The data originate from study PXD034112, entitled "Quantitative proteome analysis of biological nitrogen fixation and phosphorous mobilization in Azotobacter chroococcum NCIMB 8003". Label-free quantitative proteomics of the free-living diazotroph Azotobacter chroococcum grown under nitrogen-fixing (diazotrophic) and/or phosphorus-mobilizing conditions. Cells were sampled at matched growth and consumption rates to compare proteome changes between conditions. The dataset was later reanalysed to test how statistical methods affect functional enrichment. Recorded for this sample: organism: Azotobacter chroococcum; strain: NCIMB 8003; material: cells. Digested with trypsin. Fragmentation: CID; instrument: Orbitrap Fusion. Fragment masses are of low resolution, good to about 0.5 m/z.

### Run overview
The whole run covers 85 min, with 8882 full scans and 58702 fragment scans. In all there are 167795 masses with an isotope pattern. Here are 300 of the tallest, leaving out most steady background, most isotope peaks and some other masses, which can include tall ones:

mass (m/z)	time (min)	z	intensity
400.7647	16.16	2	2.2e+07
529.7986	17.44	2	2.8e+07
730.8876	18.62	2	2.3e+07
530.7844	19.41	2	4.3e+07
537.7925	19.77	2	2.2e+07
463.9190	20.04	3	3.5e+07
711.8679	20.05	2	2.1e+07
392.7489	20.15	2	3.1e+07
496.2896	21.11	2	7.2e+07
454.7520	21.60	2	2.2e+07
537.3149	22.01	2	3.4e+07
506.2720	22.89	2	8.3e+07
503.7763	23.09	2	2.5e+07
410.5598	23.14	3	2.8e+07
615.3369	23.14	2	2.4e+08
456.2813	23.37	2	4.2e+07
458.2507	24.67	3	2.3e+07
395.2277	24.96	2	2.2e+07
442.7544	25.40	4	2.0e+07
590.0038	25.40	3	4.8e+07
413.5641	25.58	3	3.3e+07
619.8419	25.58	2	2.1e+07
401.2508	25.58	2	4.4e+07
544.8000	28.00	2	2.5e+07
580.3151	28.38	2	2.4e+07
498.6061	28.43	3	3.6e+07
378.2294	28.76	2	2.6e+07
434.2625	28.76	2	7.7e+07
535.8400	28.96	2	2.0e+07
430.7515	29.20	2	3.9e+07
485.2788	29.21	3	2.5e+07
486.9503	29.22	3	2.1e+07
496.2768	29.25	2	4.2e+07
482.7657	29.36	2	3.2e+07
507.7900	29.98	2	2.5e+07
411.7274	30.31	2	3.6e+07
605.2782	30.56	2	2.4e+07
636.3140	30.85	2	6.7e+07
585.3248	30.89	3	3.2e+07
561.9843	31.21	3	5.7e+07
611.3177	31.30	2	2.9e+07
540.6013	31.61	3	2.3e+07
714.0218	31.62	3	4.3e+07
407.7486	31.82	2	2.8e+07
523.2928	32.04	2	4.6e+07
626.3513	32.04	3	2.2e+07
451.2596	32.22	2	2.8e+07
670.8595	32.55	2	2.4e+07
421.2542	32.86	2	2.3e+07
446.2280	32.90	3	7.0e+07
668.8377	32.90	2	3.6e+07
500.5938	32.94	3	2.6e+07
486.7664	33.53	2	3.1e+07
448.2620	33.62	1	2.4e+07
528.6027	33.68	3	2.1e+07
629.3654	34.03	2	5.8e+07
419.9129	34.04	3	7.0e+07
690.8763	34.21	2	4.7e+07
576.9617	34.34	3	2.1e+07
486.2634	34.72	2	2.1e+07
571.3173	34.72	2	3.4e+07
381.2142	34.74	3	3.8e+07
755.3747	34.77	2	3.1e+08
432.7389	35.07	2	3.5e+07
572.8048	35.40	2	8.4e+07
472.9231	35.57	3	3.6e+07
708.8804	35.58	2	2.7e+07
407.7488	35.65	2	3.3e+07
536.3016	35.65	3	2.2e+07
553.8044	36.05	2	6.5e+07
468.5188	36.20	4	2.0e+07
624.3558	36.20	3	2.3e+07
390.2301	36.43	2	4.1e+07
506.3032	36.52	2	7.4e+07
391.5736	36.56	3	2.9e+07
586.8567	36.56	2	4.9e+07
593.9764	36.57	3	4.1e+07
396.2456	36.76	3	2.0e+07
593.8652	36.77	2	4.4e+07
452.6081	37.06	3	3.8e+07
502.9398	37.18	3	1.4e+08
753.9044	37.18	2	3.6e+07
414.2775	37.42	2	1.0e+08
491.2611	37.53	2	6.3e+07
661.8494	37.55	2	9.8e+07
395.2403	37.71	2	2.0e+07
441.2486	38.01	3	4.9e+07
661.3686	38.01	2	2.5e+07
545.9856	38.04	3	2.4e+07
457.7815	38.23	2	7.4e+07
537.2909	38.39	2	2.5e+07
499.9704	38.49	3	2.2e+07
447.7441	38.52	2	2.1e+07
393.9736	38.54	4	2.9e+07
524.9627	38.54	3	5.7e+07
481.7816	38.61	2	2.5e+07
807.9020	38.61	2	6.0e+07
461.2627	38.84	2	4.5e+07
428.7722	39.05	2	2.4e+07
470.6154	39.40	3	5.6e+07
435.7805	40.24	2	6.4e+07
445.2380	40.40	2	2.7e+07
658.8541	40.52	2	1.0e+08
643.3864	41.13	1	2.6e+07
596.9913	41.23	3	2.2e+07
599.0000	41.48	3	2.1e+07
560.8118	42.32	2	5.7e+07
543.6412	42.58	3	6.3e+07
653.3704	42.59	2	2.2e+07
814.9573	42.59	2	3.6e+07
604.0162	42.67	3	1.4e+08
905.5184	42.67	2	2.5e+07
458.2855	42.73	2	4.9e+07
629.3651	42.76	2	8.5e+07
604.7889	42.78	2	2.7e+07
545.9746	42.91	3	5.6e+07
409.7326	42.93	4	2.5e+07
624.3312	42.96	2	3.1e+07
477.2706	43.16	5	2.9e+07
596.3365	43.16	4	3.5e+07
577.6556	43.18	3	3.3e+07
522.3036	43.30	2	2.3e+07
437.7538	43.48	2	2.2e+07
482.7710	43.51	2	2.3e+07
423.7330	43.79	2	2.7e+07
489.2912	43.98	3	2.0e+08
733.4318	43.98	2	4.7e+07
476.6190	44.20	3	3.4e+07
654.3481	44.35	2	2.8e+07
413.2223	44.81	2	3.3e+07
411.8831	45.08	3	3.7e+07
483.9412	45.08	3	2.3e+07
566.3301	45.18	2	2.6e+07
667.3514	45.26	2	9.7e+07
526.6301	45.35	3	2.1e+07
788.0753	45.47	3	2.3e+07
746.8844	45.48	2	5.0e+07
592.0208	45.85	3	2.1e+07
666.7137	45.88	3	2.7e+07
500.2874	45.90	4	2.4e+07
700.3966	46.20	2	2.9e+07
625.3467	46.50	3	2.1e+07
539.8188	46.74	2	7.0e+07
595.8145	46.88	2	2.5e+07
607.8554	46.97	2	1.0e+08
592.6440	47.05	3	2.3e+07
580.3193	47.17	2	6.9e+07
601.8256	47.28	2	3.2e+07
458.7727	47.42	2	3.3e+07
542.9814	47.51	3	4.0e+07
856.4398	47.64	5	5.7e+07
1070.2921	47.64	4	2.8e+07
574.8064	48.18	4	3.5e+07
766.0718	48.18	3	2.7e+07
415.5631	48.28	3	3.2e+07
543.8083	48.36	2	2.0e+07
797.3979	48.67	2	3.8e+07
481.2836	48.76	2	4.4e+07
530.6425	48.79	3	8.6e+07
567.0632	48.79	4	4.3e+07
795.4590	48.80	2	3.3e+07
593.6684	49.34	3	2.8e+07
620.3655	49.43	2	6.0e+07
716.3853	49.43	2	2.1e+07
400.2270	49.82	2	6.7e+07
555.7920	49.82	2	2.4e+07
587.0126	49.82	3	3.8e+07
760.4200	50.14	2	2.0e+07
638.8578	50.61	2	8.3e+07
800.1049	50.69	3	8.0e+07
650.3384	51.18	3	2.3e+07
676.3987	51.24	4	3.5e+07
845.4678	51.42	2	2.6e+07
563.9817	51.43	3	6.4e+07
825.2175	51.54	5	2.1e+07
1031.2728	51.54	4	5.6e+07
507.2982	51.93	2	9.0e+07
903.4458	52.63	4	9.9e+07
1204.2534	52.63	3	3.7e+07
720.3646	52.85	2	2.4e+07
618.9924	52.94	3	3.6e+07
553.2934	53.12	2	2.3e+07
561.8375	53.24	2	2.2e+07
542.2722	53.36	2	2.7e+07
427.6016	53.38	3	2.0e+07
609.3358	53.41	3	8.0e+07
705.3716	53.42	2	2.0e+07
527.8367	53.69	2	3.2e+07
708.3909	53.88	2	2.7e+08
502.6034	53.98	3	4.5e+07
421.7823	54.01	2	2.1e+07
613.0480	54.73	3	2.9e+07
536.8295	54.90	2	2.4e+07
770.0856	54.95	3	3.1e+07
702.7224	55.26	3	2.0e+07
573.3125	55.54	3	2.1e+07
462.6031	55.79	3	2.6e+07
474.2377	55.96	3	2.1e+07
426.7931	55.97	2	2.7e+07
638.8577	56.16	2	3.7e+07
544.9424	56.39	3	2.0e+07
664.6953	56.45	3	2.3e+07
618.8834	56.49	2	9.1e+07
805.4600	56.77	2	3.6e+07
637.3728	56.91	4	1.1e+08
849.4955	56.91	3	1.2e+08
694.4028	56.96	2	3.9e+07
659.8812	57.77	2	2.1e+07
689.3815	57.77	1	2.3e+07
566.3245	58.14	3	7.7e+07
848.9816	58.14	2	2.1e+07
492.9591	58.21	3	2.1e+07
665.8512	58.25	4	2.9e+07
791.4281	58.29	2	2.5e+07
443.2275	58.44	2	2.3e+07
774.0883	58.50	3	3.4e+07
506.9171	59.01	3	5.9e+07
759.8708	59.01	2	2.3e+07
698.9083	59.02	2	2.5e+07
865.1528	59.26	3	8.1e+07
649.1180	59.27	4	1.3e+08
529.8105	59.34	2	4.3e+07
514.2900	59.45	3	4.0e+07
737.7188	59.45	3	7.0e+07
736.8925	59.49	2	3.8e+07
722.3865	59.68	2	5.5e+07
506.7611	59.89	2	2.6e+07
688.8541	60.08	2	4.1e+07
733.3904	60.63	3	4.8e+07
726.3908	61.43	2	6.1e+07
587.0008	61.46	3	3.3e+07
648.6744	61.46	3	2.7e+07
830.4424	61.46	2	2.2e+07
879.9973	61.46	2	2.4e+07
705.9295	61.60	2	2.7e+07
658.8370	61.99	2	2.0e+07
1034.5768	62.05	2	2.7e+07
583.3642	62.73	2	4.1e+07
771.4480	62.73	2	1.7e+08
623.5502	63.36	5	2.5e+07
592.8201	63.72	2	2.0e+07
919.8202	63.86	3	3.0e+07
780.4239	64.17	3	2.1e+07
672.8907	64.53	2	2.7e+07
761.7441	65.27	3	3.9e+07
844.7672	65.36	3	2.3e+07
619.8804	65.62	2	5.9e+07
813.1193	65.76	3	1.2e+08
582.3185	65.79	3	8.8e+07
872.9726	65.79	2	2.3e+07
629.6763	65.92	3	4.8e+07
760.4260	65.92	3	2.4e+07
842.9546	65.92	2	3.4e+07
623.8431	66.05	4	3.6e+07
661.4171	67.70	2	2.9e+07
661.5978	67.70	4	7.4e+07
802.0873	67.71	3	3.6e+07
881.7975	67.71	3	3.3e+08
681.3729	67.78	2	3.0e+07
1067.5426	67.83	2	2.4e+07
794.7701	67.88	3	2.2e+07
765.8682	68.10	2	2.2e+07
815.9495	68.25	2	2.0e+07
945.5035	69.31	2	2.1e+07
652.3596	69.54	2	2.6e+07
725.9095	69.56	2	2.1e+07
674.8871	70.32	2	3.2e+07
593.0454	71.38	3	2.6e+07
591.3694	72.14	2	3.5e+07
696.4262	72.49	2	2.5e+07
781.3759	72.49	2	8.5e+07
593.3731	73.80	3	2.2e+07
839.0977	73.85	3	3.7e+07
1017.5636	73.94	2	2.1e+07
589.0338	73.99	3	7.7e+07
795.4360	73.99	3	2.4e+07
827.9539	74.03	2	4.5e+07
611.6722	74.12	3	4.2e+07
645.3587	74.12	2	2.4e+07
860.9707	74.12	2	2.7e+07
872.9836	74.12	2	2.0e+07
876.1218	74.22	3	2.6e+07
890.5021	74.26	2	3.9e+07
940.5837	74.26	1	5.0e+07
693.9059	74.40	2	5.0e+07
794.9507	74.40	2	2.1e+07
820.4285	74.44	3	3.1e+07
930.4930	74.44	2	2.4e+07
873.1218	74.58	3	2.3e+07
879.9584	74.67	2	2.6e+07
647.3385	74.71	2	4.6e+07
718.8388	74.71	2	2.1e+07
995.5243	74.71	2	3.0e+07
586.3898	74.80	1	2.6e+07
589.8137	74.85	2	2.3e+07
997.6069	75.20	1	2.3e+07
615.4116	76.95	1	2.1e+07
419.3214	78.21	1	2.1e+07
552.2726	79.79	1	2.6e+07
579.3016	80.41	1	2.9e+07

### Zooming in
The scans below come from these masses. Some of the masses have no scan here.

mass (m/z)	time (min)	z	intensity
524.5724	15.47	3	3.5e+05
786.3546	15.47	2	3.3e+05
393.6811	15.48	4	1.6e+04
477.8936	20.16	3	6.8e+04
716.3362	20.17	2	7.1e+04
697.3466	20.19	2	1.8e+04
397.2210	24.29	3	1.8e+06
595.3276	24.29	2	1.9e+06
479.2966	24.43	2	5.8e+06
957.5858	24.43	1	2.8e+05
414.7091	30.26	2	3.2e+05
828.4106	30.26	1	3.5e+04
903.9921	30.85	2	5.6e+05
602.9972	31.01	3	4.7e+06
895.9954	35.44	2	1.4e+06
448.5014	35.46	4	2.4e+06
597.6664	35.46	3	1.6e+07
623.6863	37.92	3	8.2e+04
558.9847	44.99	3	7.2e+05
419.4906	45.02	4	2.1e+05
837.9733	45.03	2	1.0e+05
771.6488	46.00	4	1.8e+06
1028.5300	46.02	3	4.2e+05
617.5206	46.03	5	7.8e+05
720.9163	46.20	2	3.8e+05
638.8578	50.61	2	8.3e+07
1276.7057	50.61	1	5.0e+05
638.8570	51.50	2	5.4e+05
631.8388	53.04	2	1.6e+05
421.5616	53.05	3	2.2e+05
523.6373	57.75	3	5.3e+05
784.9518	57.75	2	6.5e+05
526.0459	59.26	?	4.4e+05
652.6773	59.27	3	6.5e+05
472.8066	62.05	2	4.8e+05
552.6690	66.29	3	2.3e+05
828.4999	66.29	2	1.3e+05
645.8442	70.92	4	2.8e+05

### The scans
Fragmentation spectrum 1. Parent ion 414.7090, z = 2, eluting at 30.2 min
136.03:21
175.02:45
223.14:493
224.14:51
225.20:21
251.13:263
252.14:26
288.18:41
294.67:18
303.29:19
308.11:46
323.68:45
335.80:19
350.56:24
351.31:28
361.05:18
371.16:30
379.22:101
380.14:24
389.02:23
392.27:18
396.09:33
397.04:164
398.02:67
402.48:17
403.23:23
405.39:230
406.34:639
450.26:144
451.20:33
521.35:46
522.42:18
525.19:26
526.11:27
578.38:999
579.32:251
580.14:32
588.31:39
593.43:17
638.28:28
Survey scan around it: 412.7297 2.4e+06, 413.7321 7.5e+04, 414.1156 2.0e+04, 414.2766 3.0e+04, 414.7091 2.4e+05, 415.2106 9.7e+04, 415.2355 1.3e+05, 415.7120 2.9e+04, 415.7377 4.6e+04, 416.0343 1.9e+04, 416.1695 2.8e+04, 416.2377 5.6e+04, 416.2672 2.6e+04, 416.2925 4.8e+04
Peaks accounted for:
m/z 175.02: y1
m/z 303.29: y2
m/z 450.26: y3
m/z 521.35: y4
m/z 578.38: y5
m/z 371.16: y6++
m/z 251.13: b2
m/z 308.11: b3
m/z 379.22: b4
m/z 526.11: b5
m/z 223.14: a2
m/z 405.39: p-H2O++
m/z 136.03: imm. Y
m/z 380.14: b4 iso1
m/z 451.20: y3 iso1
m/z 522.42: y4 iso1
m/z 579.32: y5 iso1
Ranking:
1) SYGAFQR (prob. 99%)

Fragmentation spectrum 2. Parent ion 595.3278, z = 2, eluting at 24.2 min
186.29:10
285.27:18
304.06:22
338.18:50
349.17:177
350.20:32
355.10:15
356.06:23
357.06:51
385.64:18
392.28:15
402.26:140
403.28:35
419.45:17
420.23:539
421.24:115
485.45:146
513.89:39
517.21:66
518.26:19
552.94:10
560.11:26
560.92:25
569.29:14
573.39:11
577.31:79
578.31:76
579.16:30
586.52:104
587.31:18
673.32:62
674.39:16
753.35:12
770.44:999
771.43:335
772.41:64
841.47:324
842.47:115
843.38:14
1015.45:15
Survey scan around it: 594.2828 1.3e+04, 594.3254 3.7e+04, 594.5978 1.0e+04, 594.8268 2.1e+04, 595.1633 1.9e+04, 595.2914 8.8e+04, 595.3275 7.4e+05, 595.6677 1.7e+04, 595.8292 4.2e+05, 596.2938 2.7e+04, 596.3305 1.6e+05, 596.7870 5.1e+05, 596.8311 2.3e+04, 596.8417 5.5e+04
Peaks accounted for:
m/z 304.06: y2
m/z 770.44: y7
m/z 841.47: y8
m/z 485.45: y9++
m/z 513.89: y10++
m/z 349.17: b3
m/z 420.23: b4
m/z 772.41: b8
m/z 1015.45: b10
m/z 402.26: b4-H2O
m/z 586.52: p-H2O++
m/z 350.20: b3 iso1
m/z 771.43: y7 iso1
m/z 842.47: y8 iso1
Ranking:
1) YGKAPGVVNER (prob. 99%)

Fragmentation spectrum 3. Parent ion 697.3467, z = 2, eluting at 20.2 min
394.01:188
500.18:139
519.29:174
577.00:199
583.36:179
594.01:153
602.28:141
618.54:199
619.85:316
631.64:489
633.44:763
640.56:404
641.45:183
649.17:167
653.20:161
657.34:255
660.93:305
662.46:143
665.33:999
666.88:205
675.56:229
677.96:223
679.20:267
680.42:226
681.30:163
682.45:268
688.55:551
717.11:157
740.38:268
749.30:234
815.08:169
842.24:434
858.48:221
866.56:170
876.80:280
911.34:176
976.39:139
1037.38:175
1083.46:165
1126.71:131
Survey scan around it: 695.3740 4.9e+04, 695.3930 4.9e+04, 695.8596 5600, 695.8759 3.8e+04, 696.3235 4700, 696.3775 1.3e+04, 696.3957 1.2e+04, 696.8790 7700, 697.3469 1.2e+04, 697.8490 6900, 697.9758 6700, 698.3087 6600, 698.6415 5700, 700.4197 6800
Peaks accounted for: no ion series assigned
Ranking: no peptide assigned

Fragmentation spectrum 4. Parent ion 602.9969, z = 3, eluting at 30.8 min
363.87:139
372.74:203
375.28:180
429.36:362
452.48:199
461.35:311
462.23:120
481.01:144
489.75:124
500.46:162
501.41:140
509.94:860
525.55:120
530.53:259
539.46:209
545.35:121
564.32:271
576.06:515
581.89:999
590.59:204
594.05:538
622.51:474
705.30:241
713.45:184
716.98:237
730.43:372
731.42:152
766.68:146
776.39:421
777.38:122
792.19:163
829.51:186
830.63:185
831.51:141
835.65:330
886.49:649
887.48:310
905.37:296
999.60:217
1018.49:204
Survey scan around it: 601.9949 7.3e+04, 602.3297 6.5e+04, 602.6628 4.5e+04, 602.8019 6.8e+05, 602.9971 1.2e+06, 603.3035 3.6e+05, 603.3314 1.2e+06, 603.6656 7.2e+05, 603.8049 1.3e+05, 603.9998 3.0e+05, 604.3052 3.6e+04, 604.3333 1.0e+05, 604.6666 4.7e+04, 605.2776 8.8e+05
Peaks accounted for:
m/z 375.28: y3
m/z 545.35: y5
m/z 730.43: y7
m/z 829.51: y8
m/z 886.49: y9
m/z 999.60: y10
m/z 500.46: y10++
m/z 622.51: y12++
m/z 792.19: y15++
m/z 835.65: y16++
m/z 564.32: b5
m/z 461.35: b8++
m/z 489.75: b9++
m/z 539.46: b10++
m/z 716.98: b14++
m/z 766.68: b15++
m/z 452.48: b8-H2O++
m/z 481.01: b9-H2O++
m/z 530.53: b10-H2O++
m/z 731.42: y7 iso1
m/z 887.48: y9 iso1
Ranking:
1) HSKPNPM[Oxidation]LGVQGGIVEK (prob. 99%)

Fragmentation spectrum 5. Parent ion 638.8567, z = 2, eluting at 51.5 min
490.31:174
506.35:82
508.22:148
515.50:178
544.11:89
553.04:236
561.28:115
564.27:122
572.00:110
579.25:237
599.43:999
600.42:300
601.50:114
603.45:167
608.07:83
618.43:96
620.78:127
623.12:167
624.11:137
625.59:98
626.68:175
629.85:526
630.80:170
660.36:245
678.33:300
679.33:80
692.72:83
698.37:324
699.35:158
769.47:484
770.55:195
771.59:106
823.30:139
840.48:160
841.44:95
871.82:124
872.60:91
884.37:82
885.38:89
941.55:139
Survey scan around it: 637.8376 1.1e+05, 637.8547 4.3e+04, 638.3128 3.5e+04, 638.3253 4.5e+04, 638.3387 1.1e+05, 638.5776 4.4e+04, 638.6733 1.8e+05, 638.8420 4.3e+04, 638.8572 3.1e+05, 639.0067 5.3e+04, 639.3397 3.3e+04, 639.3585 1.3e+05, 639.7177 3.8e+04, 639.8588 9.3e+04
Peaks accounted for:
m/z 599.43: y5
m/z 698.37: y6
m/z 769.47: y7
m/z 840.48: y8
m/z 941.55: y9
m/z 553.04: y10++
m/z 508.22: b5
m/z 579.25: b6
m/z 678.33: b7
m/z 490.31: b5-H2O
m/z 561.28: b6-H2O
m/z 660.36: b7-H2O
m/z 629.85: p-H2O++
m/z 600.42: y5 iso1
m/z 679.33: b7 iso1
m/z 699.35: y6 iso1
m/z 770.55: y7 iso1
m/z 841.44: y8 iso1
Ranking:
1) TAYTAAVPVIDR (prob. 99%)

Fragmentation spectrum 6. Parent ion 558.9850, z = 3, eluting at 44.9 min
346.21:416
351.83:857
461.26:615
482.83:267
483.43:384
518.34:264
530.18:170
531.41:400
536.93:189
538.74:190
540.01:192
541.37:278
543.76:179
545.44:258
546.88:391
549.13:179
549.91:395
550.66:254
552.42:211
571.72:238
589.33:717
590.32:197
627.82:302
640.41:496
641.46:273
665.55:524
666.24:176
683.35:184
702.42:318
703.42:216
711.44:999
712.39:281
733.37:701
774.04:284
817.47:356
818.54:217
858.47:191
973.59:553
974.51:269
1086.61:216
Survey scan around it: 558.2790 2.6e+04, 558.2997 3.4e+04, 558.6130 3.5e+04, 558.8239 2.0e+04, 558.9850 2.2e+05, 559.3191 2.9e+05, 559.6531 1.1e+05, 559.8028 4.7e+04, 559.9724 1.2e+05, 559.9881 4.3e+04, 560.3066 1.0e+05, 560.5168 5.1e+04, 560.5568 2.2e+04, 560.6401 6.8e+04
Peaks accounted for:
m/z 346.21: y4
m/z 461.26: y5
m/z 589.33: y6
m/z 702.42: y7
m/z 351.83: y7++
m/z 817.47: y8
m/z 482.83: y9++
m/z 518.34: y10++
m/z 640.41: b6
m/z 711.44: b7
m/z 858.47: b8
m/z 973.59: b9
m/z 1086.61: b10
m/z 543.76: b10++
m/z 665.55: b12++
m/z 552.42: b5-NH3
m/z 541.37: a5
m/z 590.32: y6 iso1
m/z 641.46: b6 iso1
m/z 712.39: b7 iso1
m/z 818.54: y8 iso1
m/z 974.51: b9 iso1
Ranking:
1) LRGEIAAFDIKDAAGK (prob. 99%)

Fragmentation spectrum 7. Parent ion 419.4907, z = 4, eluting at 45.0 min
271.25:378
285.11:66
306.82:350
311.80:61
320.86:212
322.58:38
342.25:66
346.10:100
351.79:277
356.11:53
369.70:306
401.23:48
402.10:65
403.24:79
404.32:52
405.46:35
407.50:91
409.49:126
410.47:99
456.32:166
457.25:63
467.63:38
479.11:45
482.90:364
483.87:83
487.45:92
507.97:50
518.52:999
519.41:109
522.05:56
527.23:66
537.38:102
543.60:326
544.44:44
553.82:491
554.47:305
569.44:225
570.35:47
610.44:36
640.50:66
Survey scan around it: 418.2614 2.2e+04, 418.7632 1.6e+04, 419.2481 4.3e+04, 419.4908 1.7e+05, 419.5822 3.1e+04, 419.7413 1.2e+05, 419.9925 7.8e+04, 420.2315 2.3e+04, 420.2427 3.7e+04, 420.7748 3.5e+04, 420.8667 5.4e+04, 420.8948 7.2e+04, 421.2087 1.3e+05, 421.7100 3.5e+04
The same neutral mass as scan 6, at another charge and at about the same time. Recurring here: scan 6's b6, y7++, y9++ and y10++.
Peaks accounted for:
m/z 351.79: y7++
m/z 409.49: y8++
m/z 482.90: y9++
m/z 518.52: y10++
m/z 553.82: y11++
m/z 369.70: y11+++
m/z 610.44: y12++
m/z 407.50: y12+++
m/z 456.32: b4
m/z 569.44: b5
m/z 640.50: b6
m/z 320.86: b6++
m/z 487.45: b9++
m/z 346.10: y4 or y10+++
m/z 457.25: b4 iso1
m/z 570.35: b5 iso1
Ranking:
1) LRGEIAAFDIKDAAGK (prob. 99%)

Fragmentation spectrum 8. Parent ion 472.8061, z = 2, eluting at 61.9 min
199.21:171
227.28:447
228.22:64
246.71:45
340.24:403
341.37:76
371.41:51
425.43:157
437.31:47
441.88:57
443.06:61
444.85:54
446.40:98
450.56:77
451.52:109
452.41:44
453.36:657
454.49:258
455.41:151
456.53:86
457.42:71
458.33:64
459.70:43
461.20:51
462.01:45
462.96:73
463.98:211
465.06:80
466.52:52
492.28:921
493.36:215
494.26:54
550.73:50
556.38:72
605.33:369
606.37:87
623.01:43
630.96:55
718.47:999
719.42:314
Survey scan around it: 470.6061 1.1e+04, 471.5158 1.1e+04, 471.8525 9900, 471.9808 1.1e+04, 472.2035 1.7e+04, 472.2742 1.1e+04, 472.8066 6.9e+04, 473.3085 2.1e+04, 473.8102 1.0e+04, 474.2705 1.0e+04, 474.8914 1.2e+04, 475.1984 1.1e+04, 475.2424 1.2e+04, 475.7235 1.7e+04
Peaks accounted for:
m/z 492.28: y4
m/z 246.71: y4++
m/z 605.33: y5
m/z 718.47: y6
m/z 227.28: b2
m/z 340.24: b3
m/z 453.36: b4
m/z 199.21: a2
m/z 463.98: p-H2O++
m/z 454.49: b4 iso1
m/z 493.36: y4 iso1
m/z 606.37: y5 iso1
m/z 719.42: y6 iso1
Ranking:
1) LLLLPGYR (prob. 98%)

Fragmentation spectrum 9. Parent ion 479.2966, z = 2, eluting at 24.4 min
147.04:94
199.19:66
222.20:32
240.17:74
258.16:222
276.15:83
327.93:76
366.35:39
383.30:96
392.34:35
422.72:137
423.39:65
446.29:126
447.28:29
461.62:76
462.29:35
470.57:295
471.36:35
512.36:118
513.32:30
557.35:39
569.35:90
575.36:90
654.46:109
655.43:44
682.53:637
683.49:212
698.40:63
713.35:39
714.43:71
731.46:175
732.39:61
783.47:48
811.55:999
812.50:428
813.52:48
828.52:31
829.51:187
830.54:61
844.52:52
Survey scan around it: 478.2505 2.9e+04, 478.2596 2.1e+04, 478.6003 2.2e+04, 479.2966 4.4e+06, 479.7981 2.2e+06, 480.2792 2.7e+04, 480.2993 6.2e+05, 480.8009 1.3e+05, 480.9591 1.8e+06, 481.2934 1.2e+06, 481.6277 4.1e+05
Peaks accounted for:
m/z 147.04: y1
m/z 276.15: y2
m/z 446.29: y4
m/z 575.36: y5
m/z 731.46: y6
m/z 844.52: y7
m/z 422.72: y7++
m/z 383.30: b3
m/z 512.36: b4
m/z 569.35: b5
m/z 682.53: b6
m/z 811.55: b7
m/z 258.16: y2-H2O
m/z 557.35: y5-H2O
m/z 713.35: y6-H2O
m/z 714.43: y6-NH3
m/z 199.19: a2
m/z 654.46: a6
m/z 783.47: a7
m/z 470.57: p-H2O++
m/z 447.28: y4 iso1
m/z 513.32: b4 iso1
m/z 683.49: b6 iso1
m/z 732.39: y6 iso1
m/z 812.50: b7 iso1
Ranking:
1) ILREGIEK (prob. 99%)

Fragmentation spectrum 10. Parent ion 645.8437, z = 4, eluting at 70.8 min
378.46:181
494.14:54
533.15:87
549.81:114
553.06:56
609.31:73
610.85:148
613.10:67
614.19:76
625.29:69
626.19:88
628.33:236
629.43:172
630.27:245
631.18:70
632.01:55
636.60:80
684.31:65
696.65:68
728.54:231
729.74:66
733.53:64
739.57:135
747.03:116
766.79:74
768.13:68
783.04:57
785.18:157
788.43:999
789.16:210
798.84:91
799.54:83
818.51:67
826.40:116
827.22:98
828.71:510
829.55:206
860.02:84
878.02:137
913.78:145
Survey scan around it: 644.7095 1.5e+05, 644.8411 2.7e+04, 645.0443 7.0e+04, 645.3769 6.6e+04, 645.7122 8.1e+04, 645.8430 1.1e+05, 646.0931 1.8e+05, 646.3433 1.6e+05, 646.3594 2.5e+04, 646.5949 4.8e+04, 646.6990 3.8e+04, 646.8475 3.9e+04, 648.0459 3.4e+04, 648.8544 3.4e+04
Peaks accounted for:
m/z 728.54: y12++
m/z 785.18: y13++
m/z 828.71: y14++
m/z 878.02: y15++
m/z 788.43: y20+++
m/z 494.14: b4
m/z 826.40: b7
m/z 913.78: y16++ or y8
Ranking:
1) AM[Oxidation]FQNM[Oxidation]AVSLFEHELIKTTLPK (prob. 90%)

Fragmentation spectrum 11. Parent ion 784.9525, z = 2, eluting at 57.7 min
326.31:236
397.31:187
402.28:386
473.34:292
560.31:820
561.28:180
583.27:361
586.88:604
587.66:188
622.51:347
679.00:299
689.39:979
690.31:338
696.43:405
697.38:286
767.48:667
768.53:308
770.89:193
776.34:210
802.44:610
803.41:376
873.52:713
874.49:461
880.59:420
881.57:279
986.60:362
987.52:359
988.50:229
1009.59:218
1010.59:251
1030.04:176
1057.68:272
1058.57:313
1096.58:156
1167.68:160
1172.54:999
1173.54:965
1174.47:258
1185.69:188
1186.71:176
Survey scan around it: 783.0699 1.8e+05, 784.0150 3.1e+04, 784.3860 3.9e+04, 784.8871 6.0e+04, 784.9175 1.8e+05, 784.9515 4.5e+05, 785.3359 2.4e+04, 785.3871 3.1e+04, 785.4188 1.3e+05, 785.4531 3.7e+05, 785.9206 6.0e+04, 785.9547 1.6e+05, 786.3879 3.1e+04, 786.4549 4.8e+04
Peaks accounted for:
m/z 402.28: y4
m/z 473.34: y5
m/z 560.31: y6
m/z 689.39: y7
m/z 802.44: y8
m/z 873.52: y9
m/z 986.60: y10
m/z 1057.68: y11
m/z 1185.69: y12
m/z 583.27: b6
m/z 696.43: b7
m/z 767.48: b8
m/z 880.59: b9
m/z 1009.59: b10
m/z 1096.58: b11
m/z 1167.68: b12
m/z 561.28: y6 iso1
m/z 690.31: y7 iso1
m/z 768.53: b8 iso1
m/z 803.41: y8 iso1
m/z 874.49: y9 iso1
m/z 881.57: b9 iso1
m/z 1186.71: y12 iso1
Ranking:
1) ALAQQALALESAGAVR (prob. 99%)

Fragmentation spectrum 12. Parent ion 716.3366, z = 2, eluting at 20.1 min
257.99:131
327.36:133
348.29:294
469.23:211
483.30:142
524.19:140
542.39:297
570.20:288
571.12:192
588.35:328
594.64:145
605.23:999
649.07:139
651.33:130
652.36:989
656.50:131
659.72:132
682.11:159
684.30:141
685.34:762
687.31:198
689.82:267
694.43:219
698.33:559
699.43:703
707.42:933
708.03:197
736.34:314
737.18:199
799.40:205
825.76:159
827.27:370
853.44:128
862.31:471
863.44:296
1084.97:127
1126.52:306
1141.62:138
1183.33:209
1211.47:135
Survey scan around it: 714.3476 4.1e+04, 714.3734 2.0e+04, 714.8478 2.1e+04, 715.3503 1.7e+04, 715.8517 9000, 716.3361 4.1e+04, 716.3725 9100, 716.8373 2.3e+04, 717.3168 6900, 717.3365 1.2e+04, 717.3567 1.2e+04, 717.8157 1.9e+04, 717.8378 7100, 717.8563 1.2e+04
Peaks accounted for:
m/z 348.29: y4
m/z 605.23: y6
m/z 862.31: y8
m/z 659.72: y12++
m/z 327.36: b3
m/z 570.20: b5
m/z 827.27: b7
m/z 1141.62: b10
m/z 1211.47: b11-NH3
m/z 542.39: a5
m/z 799.40: a7
m/z 707.42: p-H2O++
m/z 863.44: y8 iso1
Ranking:
1) IGRNEPC[Carbamidomethyl]PC[Carbamidomethyl]GSGK (prob. 99%)

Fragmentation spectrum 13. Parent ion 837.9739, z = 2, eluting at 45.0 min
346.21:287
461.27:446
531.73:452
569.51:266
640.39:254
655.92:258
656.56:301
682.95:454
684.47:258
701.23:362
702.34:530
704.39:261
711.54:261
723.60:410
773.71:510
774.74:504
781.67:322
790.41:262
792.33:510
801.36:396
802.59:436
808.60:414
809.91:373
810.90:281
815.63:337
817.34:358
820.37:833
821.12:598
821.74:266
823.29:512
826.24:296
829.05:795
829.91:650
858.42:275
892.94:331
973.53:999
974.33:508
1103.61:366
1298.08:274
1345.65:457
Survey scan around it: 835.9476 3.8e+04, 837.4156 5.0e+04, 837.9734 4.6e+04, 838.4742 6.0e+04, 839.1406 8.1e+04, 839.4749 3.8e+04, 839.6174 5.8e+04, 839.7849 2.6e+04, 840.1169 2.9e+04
Same neutral mass as scan 6, in a different charge state and at about the same time. The peaks in common include that scan's b6, b7, b8, b9, y4, y5, y7 and y8.
Peaks accounted for:
m/z 346.21: y4
m/z 461.27: y5
m/z 702.34: y7
m/z 817.34: y8
m/z 781.67: y15++
m/z 569.51: b5
m/z 640.39: b6
m/z 711.54: b7
m/z 858.42: b8
m/z 973.53: b9
m/z 684.47: y7-H2O
m/z 829.05: p-H2O++
m/z 974.33: b9 iso1
Ranking:
1) LRGEIAAFDIKDAAGK (prob. 99%)

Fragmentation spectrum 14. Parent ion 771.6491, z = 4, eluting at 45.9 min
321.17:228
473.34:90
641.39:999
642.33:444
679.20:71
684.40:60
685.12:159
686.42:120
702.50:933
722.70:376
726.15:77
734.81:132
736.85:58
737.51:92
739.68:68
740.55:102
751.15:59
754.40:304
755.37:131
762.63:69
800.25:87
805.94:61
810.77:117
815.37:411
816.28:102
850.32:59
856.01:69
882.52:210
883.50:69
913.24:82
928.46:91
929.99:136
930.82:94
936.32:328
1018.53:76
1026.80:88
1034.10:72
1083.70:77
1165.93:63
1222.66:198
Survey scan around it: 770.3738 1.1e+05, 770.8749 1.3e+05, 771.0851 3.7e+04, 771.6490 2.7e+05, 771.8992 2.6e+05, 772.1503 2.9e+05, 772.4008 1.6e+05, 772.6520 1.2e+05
Peaks accounted for:
m/z 473.34: y5
m/z 641.39: y7
m/z 321.17: y7++
m/z 754.40: y8
m/z 882.52: y9
m/z 805.94: y15++
m/z 928.46: y18++
m/z 810.77: y23+++
m/z 1018.53: b9
m/z 929.99: b17++
m/z 734.81: b20+++
m/z 1165.93: b21++
m/z 815.37: b22+++
m/z 737.51: b14++ or y8-NH3
m/z 642.33: y7 iso1
m/z 755.37: y8 iso1
m/z 883.50: y9 iso1
Ranking:
1) YDPAAHPEHPLSASQEQPFVQLPAGSGPR (prob. 90%)

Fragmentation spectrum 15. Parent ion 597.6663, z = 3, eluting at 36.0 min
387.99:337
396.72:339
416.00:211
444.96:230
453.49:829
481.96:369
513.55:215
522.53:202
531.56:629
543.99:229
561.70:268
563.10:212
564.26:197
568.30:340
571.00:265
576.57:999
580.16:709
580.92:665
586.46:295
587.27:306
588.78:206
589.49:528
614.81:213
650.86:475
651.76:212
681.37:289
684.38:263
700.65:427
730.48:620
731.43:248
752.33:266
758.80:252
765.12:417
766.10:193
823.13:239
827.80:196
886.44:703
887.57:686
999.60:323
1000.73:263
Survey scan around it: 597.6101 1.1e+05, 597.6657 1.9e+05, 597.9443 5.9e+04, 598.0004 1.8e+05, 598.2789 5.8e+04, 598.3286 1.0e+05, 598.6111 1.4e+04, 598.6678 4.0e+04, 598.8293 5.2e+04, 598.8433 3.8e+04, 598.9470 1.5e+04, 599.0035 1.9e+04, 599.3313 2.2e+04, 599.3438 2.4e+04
Relative to scan 4, this peptide measures about 15.99 Da lighter. The peaks in common include that scan's y7, y9 and y10. Moved by the same mass, divided by the ion's charge: that scan's b8++ to 453.49, b9++ to 481.96, b10++ to 531.56, b15++ to 758.80, y16++ to 827.80.
Peaks accounted for:
m/z 730.48: y7
m/z 886.44: y9
m/z 999.60: y10
m/z 827.80: y16++
m/z 396.72: b7++
m/z 453.49: b8++
m/z 481.96: b9++
m/z 531.56: b10++
m/z 758.80: b15++
m/z 823.13: b16++
m/z 522.53: b10-H2O++
m/z 586.46: b11-H2O++
m/z 614.81: y12++ or b12-H2O++
m/z 731.43: y7 iso1
m/z 1000.73: y10 iso1
Ranking:
1) HSKPNPMLGVQGGIVEK (prob. 99%)

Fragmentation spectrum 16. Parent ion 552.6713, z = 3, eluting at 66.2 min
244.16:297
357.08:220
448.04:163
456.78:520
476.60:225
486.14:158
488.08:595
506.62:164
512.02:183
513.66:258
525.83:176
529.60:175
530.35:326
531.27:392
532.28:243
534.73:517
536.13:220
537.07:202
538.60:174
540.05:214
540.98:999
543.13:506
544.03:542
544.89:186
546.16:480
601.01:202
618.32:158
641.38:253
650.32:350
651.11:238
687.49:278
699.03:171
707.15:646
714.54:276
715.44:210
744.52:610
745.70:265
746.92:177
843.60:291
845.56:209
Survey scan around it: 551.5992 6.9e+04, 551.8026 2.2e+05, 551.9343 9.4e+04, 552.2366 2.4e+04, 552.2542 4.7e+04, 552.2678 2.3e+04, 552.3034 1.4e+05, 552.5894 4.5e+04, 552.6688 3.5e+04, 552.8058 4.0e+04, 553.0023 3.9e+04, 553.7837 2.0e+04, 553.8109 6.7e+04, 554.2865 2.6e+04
Peaks accounted for:
m/z 531.27: y5
m/z 687.49: y7
m/z 744.52: y8
m/z 845.56: y9
m/z 601.01: y12++
m/z 650.32: y13++
m/z 707.15: y14++
m/z 244.16: b2
m/z 357.08: b3
m/z 456.78: b8++
m/z 699.03: b14++
m/z 448.04: b8-H2O++
m/z 745.70: y8 iso1
Ranking:
1) DQIVKNLTGGVASLIK (prob. 99%)

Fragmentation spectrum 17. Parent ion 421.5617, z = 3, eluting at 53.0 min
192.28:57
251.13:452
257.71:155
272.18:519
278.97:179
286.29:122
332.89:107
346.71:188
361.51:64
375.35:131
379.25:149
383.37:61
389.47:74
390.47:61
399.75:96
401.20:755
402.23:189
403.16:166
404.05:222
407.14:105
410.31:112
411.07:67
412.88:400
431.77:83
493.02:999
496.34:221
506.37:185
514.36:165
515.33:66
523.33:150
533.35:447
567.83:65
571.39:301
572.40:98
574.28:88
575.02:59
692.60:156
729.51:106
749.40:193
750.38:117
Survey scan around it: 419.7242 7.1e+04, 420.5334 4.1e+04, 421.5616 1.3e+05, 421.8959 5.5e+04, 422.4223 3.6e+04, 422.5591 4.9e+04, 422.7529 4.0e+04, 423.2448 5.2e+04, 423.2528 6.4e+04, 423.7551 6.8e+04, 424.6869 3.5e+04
Peaks accounted for:
m/z 272.18: y2
m/z 401.20: y3
m/z 514.36: y4
m/z 257.71: y4++
m/z 571.39: y5
m/z 286.29: y5++
m/z 493.02: y8++
m/z 574.28: y9++
m/z 407.14: b3
m/z 506.37: b4
m/z 346.71: b5++
m/z 749.40: b6
m/z 375.35: b6++
m/z 431.77: b7++
m/z 251.13: a2
m/z 379.25: a3 or y6++
m/z 496.34: b8++ or y4-H2O
m/z 402.23: y3 iso1
m/z 515.33: y4 iso1
m/z 572.40: y5 iso1
m/z 750.38: b6 iso1
Ranking:
1) DYKVWGLEPR (prob. 99%)

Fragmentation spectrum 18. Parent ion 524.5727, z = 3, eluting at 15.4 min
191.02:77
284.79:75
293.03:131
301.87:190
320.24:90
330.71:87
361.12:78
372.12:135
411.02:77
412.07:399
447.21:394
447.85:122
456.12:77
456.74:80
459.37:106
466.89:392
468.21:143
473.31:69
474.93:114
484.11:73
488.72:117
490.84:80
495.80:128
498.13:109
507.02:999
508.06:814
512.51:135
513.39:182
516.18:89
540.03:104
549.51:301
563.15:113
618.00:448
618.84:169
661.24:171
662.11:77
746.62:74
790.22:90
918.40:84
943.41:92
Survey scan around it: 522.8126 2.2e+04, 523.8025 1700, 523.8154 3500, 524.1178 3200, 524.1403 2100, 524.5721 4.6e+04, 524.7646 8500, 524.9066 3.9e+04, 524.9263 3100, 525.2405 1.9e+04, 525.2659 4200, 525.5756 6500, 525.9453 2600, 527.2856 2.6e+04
Peaks accounted for:
m/z 191.02: y2
m/z 447.21: y5
m/z 456.12: y9++
m/z 549.51: y11++
m/z 618.00: y12++
m/z 466.89: y13+++
m/z 495.80: y14+++
m/z 661.24: b6
m/z 459.37: b8++
m/z 563.15: b10++
m/z 372.12: y4-H2O
m/z 662.11: b6 iso1
Ranking:
1) SSYHADQQAHGAKGD (prob. 99%)

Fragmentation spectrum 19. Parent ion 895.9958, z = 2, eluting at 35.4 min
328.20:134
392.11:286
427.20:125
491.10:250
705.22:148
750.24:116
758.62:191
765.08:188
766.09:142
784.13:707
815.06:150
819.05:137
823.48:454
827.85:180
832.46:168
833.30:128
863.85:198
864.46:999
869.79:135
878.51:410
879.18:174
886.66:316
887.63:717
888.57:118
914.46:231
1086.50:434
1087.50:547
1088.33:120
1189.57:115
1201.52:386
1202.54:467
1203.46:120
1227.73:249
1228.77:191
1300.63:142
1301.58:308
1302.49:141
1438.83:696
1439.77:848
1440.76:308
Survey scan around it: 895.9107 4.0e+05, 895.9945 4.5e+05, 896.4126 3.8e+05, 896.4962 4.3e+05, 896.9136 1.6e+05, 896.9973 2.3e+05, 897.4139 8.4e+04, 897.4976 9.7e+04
Same neutral mass as scan 15, at another charge. Recurring here: scan 15's b15++, y9 and y16++.
Peaks accounted for:
m/z 886.66: y9
m/z 1227.73: y12
m/z 1438.83: y14
m/z 784.13: y15++
m/z 827.85: y16++
m/z 1189.57: b11
m/z 758.62: b15++
m/z 1228.77: y12 iso1
Ranking:
1) HSKPNPMLGVQGGIVEK (prob. 90%)

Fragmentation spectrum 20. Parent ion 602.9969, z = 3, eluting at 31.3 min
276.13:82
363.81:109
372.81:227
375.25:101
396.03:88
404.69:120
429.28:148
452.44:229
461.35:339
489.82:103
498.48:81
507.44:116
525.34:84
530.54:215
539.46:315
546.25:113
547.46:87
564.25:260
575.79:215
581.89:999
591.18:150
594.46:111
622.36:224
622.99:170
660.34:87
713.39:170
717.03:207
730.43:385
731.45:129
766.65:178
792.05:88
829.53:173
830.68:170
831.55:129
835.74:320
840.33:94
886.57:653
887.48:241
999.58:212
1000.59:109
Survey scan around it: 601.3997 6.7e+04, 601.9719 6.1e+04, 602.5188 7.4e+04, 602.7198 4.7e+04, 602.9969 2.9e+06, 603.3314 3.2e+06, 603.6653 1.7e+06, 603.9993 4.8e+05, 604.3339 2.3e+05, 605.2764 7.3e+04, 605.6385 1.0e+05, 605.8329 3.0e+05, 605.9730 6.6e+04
The same precursor as scan 4. Recurring here: that scan's y3, y7, y8, y9, y10, y12++, y15++ and y16++.
Peaks accounted for:
m/z 276.13: y2
m/z 375.25: y3
m/z 730.43: y7
m/z 829.53: y8
m/z 886.57: y9
m/z 999.58: y10
m/z 622.36: y12++
m/z 792.05: y15++
m/z 835.74: y16++
m/z 564.25: b5
m/z 404.69: b7++
m/z 461.35: b8++
m/z 489.82: b9++
m/z 539.46: b10++
m/z 660.34: b13++
m/z 717.03: b14++
m/z 766.65: b15++
m/z 713.39: y7-NH3
m/z 546.25: b5-H2O
m/z 452.44: b8-H2O++
m/z 530.54: b10-H2O++
m/z 594.46: b11-H2O++
m/z 731.45: y7 iso1
m/z 887.48: y9 iso1
m/z 1000.59: y10 iso1
Ranking:
1) HSKPNPM[Oxidation]LGVQGGIVEK (prob. 99%)

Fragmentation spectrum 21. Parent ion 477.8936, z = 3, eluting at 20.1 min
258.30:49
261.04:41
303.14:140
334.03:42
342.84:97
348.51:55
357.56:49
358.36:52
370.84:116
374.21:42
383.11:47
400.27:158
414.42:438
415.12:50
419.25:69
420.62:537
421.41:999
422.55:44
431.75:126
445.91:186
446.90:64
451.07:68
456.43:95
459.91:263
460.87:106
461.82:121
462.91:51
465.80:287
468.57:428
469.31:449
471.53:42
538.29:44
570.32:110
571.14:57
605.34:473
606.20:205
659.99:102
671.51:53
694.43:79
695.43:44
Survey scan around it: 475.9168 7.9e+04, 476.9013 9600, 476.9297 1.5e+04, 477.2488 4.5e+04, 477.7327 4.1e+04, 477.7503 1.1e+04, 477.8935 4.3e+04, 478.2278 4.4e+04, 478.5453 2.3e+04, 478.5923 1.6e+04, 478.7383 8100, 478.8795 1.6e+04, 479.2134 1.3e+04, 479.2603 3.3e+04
The same neutral mass as scan 12, in a different charge state and at about the same time. Recurring here: scan 12's b5, y6 and y12++.
Peaks accounted for:
m/z 605.34: y6
m/z 303.14: y6++
m/z 383.11: y7++
m/z 431.75: y8++
m/z 421.41: y11+++
m/z 659.99: y12++
m/z 570.32: b5
m/z 414.42: b7++
m/z 606.20: y6 iso1
Ranking:
1) IGRNEPC[Carbamidomethyl]PC[Carbamidomethyl]GSGK (prob. 99%)

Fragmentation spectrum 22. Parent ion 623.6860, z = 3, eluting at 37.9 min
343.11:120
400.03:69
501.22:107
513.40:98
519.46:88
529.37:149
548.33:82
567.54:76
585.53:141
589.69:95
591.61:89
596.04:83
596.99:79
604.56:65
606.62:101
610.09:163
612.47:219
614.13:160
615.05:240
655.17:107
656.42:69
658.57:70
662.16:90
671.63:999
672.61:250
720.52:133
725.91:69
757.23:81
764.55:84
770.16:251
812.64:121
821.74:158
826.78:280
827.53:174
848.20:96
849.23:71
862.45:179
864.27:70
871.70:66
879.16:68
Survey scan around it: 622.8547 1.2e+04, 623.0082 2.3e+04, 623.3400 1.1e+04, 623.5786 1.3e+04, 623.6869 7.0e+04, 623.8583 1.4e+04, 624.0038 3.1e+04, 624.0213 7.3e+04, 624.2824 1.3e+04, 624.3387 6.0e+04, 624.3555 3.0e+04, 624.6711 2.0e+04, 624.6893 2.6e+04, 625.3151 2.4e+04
Peaks accounted for: no ion series assigned
Ranking: no confident match

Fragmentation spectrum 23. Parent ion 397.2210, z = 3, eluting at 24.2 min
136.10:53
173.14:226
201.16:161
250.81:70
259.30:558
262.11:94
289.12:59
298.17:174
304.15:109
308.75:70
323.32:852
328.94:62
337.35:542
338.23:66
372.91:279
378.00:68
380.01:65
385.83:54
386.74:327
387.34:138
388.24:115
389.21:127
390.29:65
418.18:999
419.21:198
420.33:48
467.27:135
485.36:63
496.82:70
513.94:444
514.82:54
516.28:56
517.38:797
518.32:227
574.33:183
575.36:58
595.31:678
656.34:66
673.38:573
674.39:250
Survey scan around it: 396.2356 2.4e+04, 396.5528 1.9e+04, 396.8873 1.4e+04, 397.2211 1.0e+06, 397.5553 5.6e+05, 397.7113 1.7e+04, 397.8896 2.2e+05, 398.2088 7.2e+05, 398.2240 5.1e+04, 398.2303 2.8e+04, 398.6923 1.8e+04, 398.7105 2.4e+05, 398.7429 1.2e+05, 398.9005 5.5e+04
The same neutral mass as scan 2, at another charge and at about the same time. Recurring here: that scan's y2, y9++ and y10++.
Peaks accounted for:
m/z 304.15: y2
m/z 418.18: y3
m/z 308.75: y5++
m/z 385.83: y7++
m/z 485.36: y9++
m/z 513.94: y10++
m/z 259.30: b5++
m/z 574.33: b6
m/z 386.74: b8++
m/z 337.35: y6++ or b7++
m/z 517.38: y4 or b5
m/z 673.38: y6 or b7
m/z 419.21: y3 iso1
m/z 575.36: b6 iso1
Ranking:
1) YGKAPGVVNER (prob. 99%)

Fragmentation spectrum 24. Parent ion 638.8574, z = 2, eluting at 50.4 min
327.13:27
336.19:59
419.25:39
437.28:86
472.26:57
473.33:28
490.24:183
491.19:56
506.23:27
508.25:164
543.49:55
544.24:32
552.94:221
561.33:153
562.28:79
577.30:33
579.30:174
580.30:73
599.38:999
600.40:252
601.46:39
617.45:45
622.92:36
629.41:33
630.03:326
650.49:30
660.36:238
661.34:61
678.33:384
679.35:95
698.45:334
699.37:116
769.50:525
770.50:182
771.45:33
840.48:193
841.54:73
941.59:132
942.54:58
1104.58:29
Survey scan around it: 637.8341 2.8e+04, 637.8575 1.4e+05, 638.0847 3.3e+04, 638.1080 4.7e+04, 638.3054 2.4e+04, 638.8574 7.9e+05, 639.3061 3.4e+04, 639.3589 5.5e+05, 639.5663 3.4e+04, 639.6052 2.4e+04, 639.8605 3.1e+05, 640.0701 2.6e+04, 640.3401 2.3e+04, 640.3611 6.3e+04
The same precursor as scan 5. Recurring here: that scan's b6, b7, y5, y6, y7, y8, y9 and y10++.
Peaks accounted for:
m/z 599.38: y5
m/z 698.45: y6
m/z 769.50: y7
m/z 840.48: y8
m/z 941.59: y9
m/z 1104.58: y10
m/z 552.94: y10++
m/z 336.19: b3
m/z 437.28: b4
m/z 508.25: b5
m/z 579.30: b6
m/z 678.33: b7
m/z 419.25: b4-H2O
m/z 490.24: b5-H2O
m/z 561.33: b6-H2O
m/z 660.36: b7-H2O
m/z 630.03: p-H2O++
m/z 491.19: b5-H2O iso1
m/z 580.30: b6 iso1
m/z 600.40: y5 iso1
m/z 661.34: b7-H2O iso1
m/z 679.35: b7 iso1
m/z 699.37: y6 iso1
m/z 770.50: y7 iso1
m/z 841.54: y8 iso1
m/z 942.54: y9 iso1
Ranking:
1) TAYTAAVPVIDR (prob. 99%)

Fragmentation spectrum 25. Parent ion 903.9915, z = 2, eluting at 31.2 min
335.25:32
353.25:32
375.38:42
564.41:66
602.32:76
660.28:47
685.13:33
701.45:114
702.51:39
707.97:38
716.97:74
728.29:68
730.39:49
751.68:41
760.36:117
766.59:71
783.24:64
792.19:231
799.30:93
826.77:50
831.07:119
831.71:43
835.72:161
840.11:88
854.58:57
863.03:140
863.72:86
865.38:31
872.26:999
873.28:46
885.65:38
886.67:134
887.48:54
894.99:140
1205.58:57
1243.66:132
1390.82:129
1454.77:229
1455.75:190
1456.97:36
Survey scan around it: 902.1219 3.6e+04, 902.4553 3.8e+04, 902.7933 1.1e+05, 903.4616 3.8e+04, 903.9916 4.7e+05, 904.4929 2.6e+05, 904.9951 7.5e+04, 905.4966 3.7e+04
The same neutral mass as scan 4, in a different charge state and at about the same time. Shared peaks include that scan's b5, b14++, b15++, y3, y7, y9, y15++ and y16++.
Peaks accounted for:
m/z 375.38: y3
m/z 602.32: y6
m/z 730.39: y7
m/z 886.67: y9
m/z 1243.66: y12
m/z 1454.77: y14
m/z 792.19: y15++
m/z 835.72: y16++
m/z 353.25: b3
m/z 564.41: b5
m/z 1205.58: b11
m/z 660.28: b13++
m/z 716.97: b14++
m/z 766.59: b15++
m/z 831.07: b16++
m/z 335.25: b3-H2O
m/z 894.99: p-H2O++
m/z 887.48: y9 iso1
m/z 1455.75: y14 iso1
Ranking:
1) HSKPNPM[Oxidation]LGVQGGIVEK (prob. 99%)

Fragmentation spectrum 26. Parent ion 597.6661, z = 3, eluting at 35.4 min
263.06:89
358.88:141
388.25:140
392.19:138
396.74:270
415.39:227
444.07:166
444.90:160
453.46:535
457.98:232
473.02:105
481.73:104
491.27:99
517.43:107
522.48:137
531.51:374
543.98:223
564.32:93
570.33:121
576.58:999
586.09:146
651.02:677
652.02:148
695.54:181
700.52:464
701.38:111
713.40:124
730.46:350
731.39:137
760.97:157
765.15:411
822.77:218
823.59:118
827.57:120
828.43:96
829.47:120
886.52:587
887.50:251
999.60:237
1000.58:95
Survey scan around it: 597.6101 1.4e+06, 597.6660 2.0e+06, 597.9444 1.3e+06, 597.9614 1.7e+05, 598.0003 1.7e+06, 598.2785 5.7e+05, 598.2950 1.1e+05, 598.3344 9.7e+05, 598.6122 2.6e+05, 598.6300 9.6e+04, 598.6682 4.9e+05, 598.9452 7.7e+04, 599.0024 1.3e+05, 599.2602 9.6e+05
The same precursor as scan 15. Shared peaks include scan 15's b7++, b8++, b9++, b10++, y7, y9, y10 and y16++.
Peaks accounted for:
m/z 730.46: y7
m/z 829.47: y8
m/z 415.39: y8++
m/z 886.52: y9
m/z 444.07: y9++
m/z 999.60: y10
m/z 827.57: y16++
m/z 564.32: b5
m/z 396.74: b7++
m/z 453.46: b8++
m/z 481.73: b9++
m/z 531.51: b10++
m/z 713.40: y7-NH3
m/z 522.48: b10-H2O++
m/z 473.02: b9-H2O++ or b14+++
m/z 731.39: y7 iso1
m/z 887.50: y9 iso1
m/z 1000.58: y10 iso1
Ranking:
1) HSKPNPMLGVQGGIVEK (prob. 99%)

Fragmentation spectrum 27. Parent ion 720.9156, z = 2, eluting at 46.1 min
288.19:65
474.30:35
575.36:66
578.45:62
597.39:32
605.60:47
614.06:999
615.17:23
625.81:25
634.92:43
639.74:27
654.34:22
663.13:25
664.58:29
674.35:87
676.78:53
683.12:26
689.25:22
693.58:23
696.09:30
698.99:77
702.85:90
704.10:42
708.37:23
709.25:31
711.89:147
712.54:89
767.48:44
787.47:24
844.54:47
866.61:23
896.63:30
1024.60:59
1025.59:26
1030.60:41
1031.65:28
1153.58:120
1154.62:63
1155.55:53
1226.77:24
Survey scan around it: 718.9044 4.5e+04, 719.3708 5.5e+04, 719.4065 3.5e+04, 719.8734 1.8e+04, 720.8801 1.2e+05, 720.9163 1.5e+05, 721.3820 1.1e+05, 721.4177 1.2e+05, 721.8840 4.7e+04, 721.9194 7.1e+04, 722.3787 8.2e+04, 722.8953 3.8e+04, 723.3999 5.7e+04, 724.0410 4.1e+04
Peaks accounted for:
m/z 474.30: y4
m/z 575.36: y5
m/z 674.35: y6
m/z 787.47: y7
m/z 844.54: y8
m/z 1030.60: y10
m/z 1226.77: y12
m/z 614.06: y12++
m/z 664.58: y13++
m/z 597.39: b6
m/z 654.34: b7
m/z 767.48: b8
m/z 866.61: b9
m/z 711.89: p-H2O++
m/z 1031.65: y10 iso1
Ranking:
1) LTPVGEGIVTQAQK (prob. 99%)

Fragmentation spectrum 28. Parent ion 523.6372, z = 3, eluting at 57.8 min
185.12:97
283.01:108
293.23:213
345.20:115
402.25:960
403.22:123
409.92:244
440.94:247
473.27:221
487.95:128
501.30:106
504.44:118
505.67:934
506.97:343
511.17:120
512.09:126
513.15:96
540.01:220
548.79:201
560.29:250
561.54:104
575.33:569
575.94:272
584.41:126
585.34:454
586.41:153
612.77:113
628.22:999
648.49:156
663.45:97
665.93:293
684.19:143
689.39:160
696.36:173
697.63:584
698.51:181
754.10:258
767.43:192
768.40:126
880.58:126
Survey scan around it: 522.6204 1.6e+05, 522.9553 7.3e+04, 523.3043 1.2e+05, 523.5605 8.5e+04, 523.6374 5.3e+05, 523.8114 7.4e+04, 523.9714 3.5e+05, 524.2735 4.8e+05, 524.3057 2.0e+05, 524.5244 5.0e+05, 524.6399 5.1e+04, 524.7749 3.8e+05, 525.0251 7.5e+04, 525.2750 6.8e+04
Same neutral mass as scan 11, at another charge and at about the same time. The peaks in common include scan 11's b7, b8, b9, y4, y5, y6 and y7.
Peaks accounted for:
m/z 345.20: y3
m/z 402.25: y4
m/z 473.27: y5
m/z 560.29: y6
m/z 689.39: y7
m/z 185.12: b2
m/z 696.36: b7
m/z 767.43: b8
m/z 880.58: b9
m/z 440.94: b9++
m/z 505.67: b10++
m/z 548.79: b11++
m/z 612.77: b13++
m/z 697.63: b15++
m/z 540.01: b11-H2O++
m/z 575.33: b12-H2O++
m/z 584.41: b12++ or y12-H2O++
m/z 648.49: b14++ or y13-H2O++
m/z 403.22: y4 iso1
Ranking:
1) ALAQQALALESAGAVR (prob. 99%)

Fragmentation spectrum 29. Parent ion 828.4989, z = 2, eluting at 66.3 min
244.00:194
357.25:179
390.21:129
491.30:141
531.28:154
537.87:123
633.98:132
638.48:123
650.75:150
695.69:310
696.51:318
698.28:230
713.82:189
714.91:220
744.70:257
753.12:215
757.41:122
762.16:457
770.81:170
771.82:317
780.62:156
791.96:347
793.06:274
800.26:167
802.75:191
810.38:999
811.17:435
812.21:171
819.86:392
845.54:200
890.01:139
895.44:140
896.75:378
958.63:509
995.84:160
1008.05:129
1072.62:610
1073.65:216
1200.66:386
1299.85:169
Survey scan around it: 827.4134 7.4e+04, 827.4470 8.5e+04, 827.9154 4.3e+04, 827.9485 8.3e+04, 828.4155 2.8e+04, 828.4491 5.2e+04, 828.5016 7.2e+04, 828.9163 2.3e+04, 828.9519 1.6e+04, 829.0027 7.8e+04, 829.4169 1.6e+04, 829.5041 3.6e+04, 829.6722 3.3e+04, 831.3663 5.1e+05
The same neutral mass as scan 16, at another charge and at about the same time. The peaks in common include scan 16's b2, b3, y5, y9 and y13++.
Peaks accounted for:
m/z 531.28: y5
m/z 845.54: y9
m/z 958.63: y10
m/z 1072.62: y11
m/z 1200.66: y12
m/z 1299.85: y13
m/z 650.75: y13++
m/z 244.00: b2
m/z 357.25: b3
m/z 698.28: b6
m/z 762.16: y15-H2O++
m/z 895.44: b8-NH3
m/z 819.86: p-H2O++
m/z 1073.65: y11 iso1
Ranking:
1) DQIVKNLTGGVASLIK (prob. 99%)

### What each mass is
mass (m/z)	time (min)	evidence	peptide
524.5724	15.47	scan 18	SSYHADQQAHGAKGD
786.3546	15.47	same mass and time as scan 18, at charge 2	SSYHADQQAHGAKGD
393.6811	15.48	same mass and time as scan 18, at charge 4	SSYHADQQAHGAKGD
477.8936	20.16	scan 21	IGRNEPC[Carbamidomethyl]PC[Carbamidomethyl]GSGK
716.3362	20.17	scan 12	IGRNEPC[Carbamidomethyl]PC[Carbamidomethyl]GSGK
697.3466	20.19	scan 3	unlabelled
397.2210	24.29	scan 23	YGKAPGVVNER
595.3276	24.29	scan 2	YGKAPGVVNER
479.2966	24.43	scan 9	ILREGIEK
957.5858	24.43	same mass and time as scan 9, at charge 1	ILREGIEK
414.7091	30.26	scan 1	SYGAFQR
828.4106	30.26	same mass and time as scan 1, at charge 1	SYGAFQR
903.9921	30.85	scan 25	HSKPNPM[Oxidation]LGVQGGIVEK
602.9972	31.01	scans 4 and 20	HSKPNPM[Oxidation]LGVQGGIVEK
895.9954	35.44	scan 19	HSKPNPMLGVQGGIVEK
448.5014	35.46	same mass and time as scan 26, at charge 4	HSKPNPMLGVQGGIVEK
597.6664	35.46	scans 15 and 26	HSKPNPMLGVQGGIVEK
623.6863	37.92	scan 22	unlabelled
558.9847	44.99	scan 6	LRGEIAAFDIKDAAGK
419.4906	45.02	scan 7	LRGEIAAFDIKDAAGK
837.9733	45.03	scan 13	LRGEIAAFDIKDAAGK
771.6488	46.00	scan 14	YDPAAHPEHPLSASQEQPFVQLPAGSGPR
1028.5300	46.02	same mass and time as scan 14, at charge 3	YDPAAHPEHPLSASQEQPFVQLPAGSGPR
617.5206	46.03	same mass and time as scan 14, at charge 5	YDPAAHPEHPLSASQEQPFVQLPAGSGPR
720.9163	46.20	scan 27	LTPVGEGIVTQAQK
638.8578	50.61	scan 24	TAYTAAVPVIDR
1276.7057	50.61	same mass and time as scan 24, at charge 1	TAYTAAVPVIDR
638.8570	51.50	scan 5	TAYTAAVPVIDR
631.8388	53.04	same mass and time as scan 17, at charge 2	DYKVWGLEPR
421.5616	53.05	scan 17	DYKVWGLEPR
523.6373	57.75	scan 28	ALAQQALALESAGAVR
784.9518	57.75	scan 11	ALAQQALALESAGAVR
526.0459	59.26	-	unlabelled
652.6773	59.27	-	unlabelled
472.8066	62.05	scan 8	LLLLPGYR
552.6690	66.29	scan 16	DQIVKNLTGGVASLIK
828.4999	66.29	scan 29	DQIVKNLTGGVASLIK
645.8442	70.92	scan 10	AM[Oxidation]FQNM[Oxidation]AVSLFEHELIKTTLPK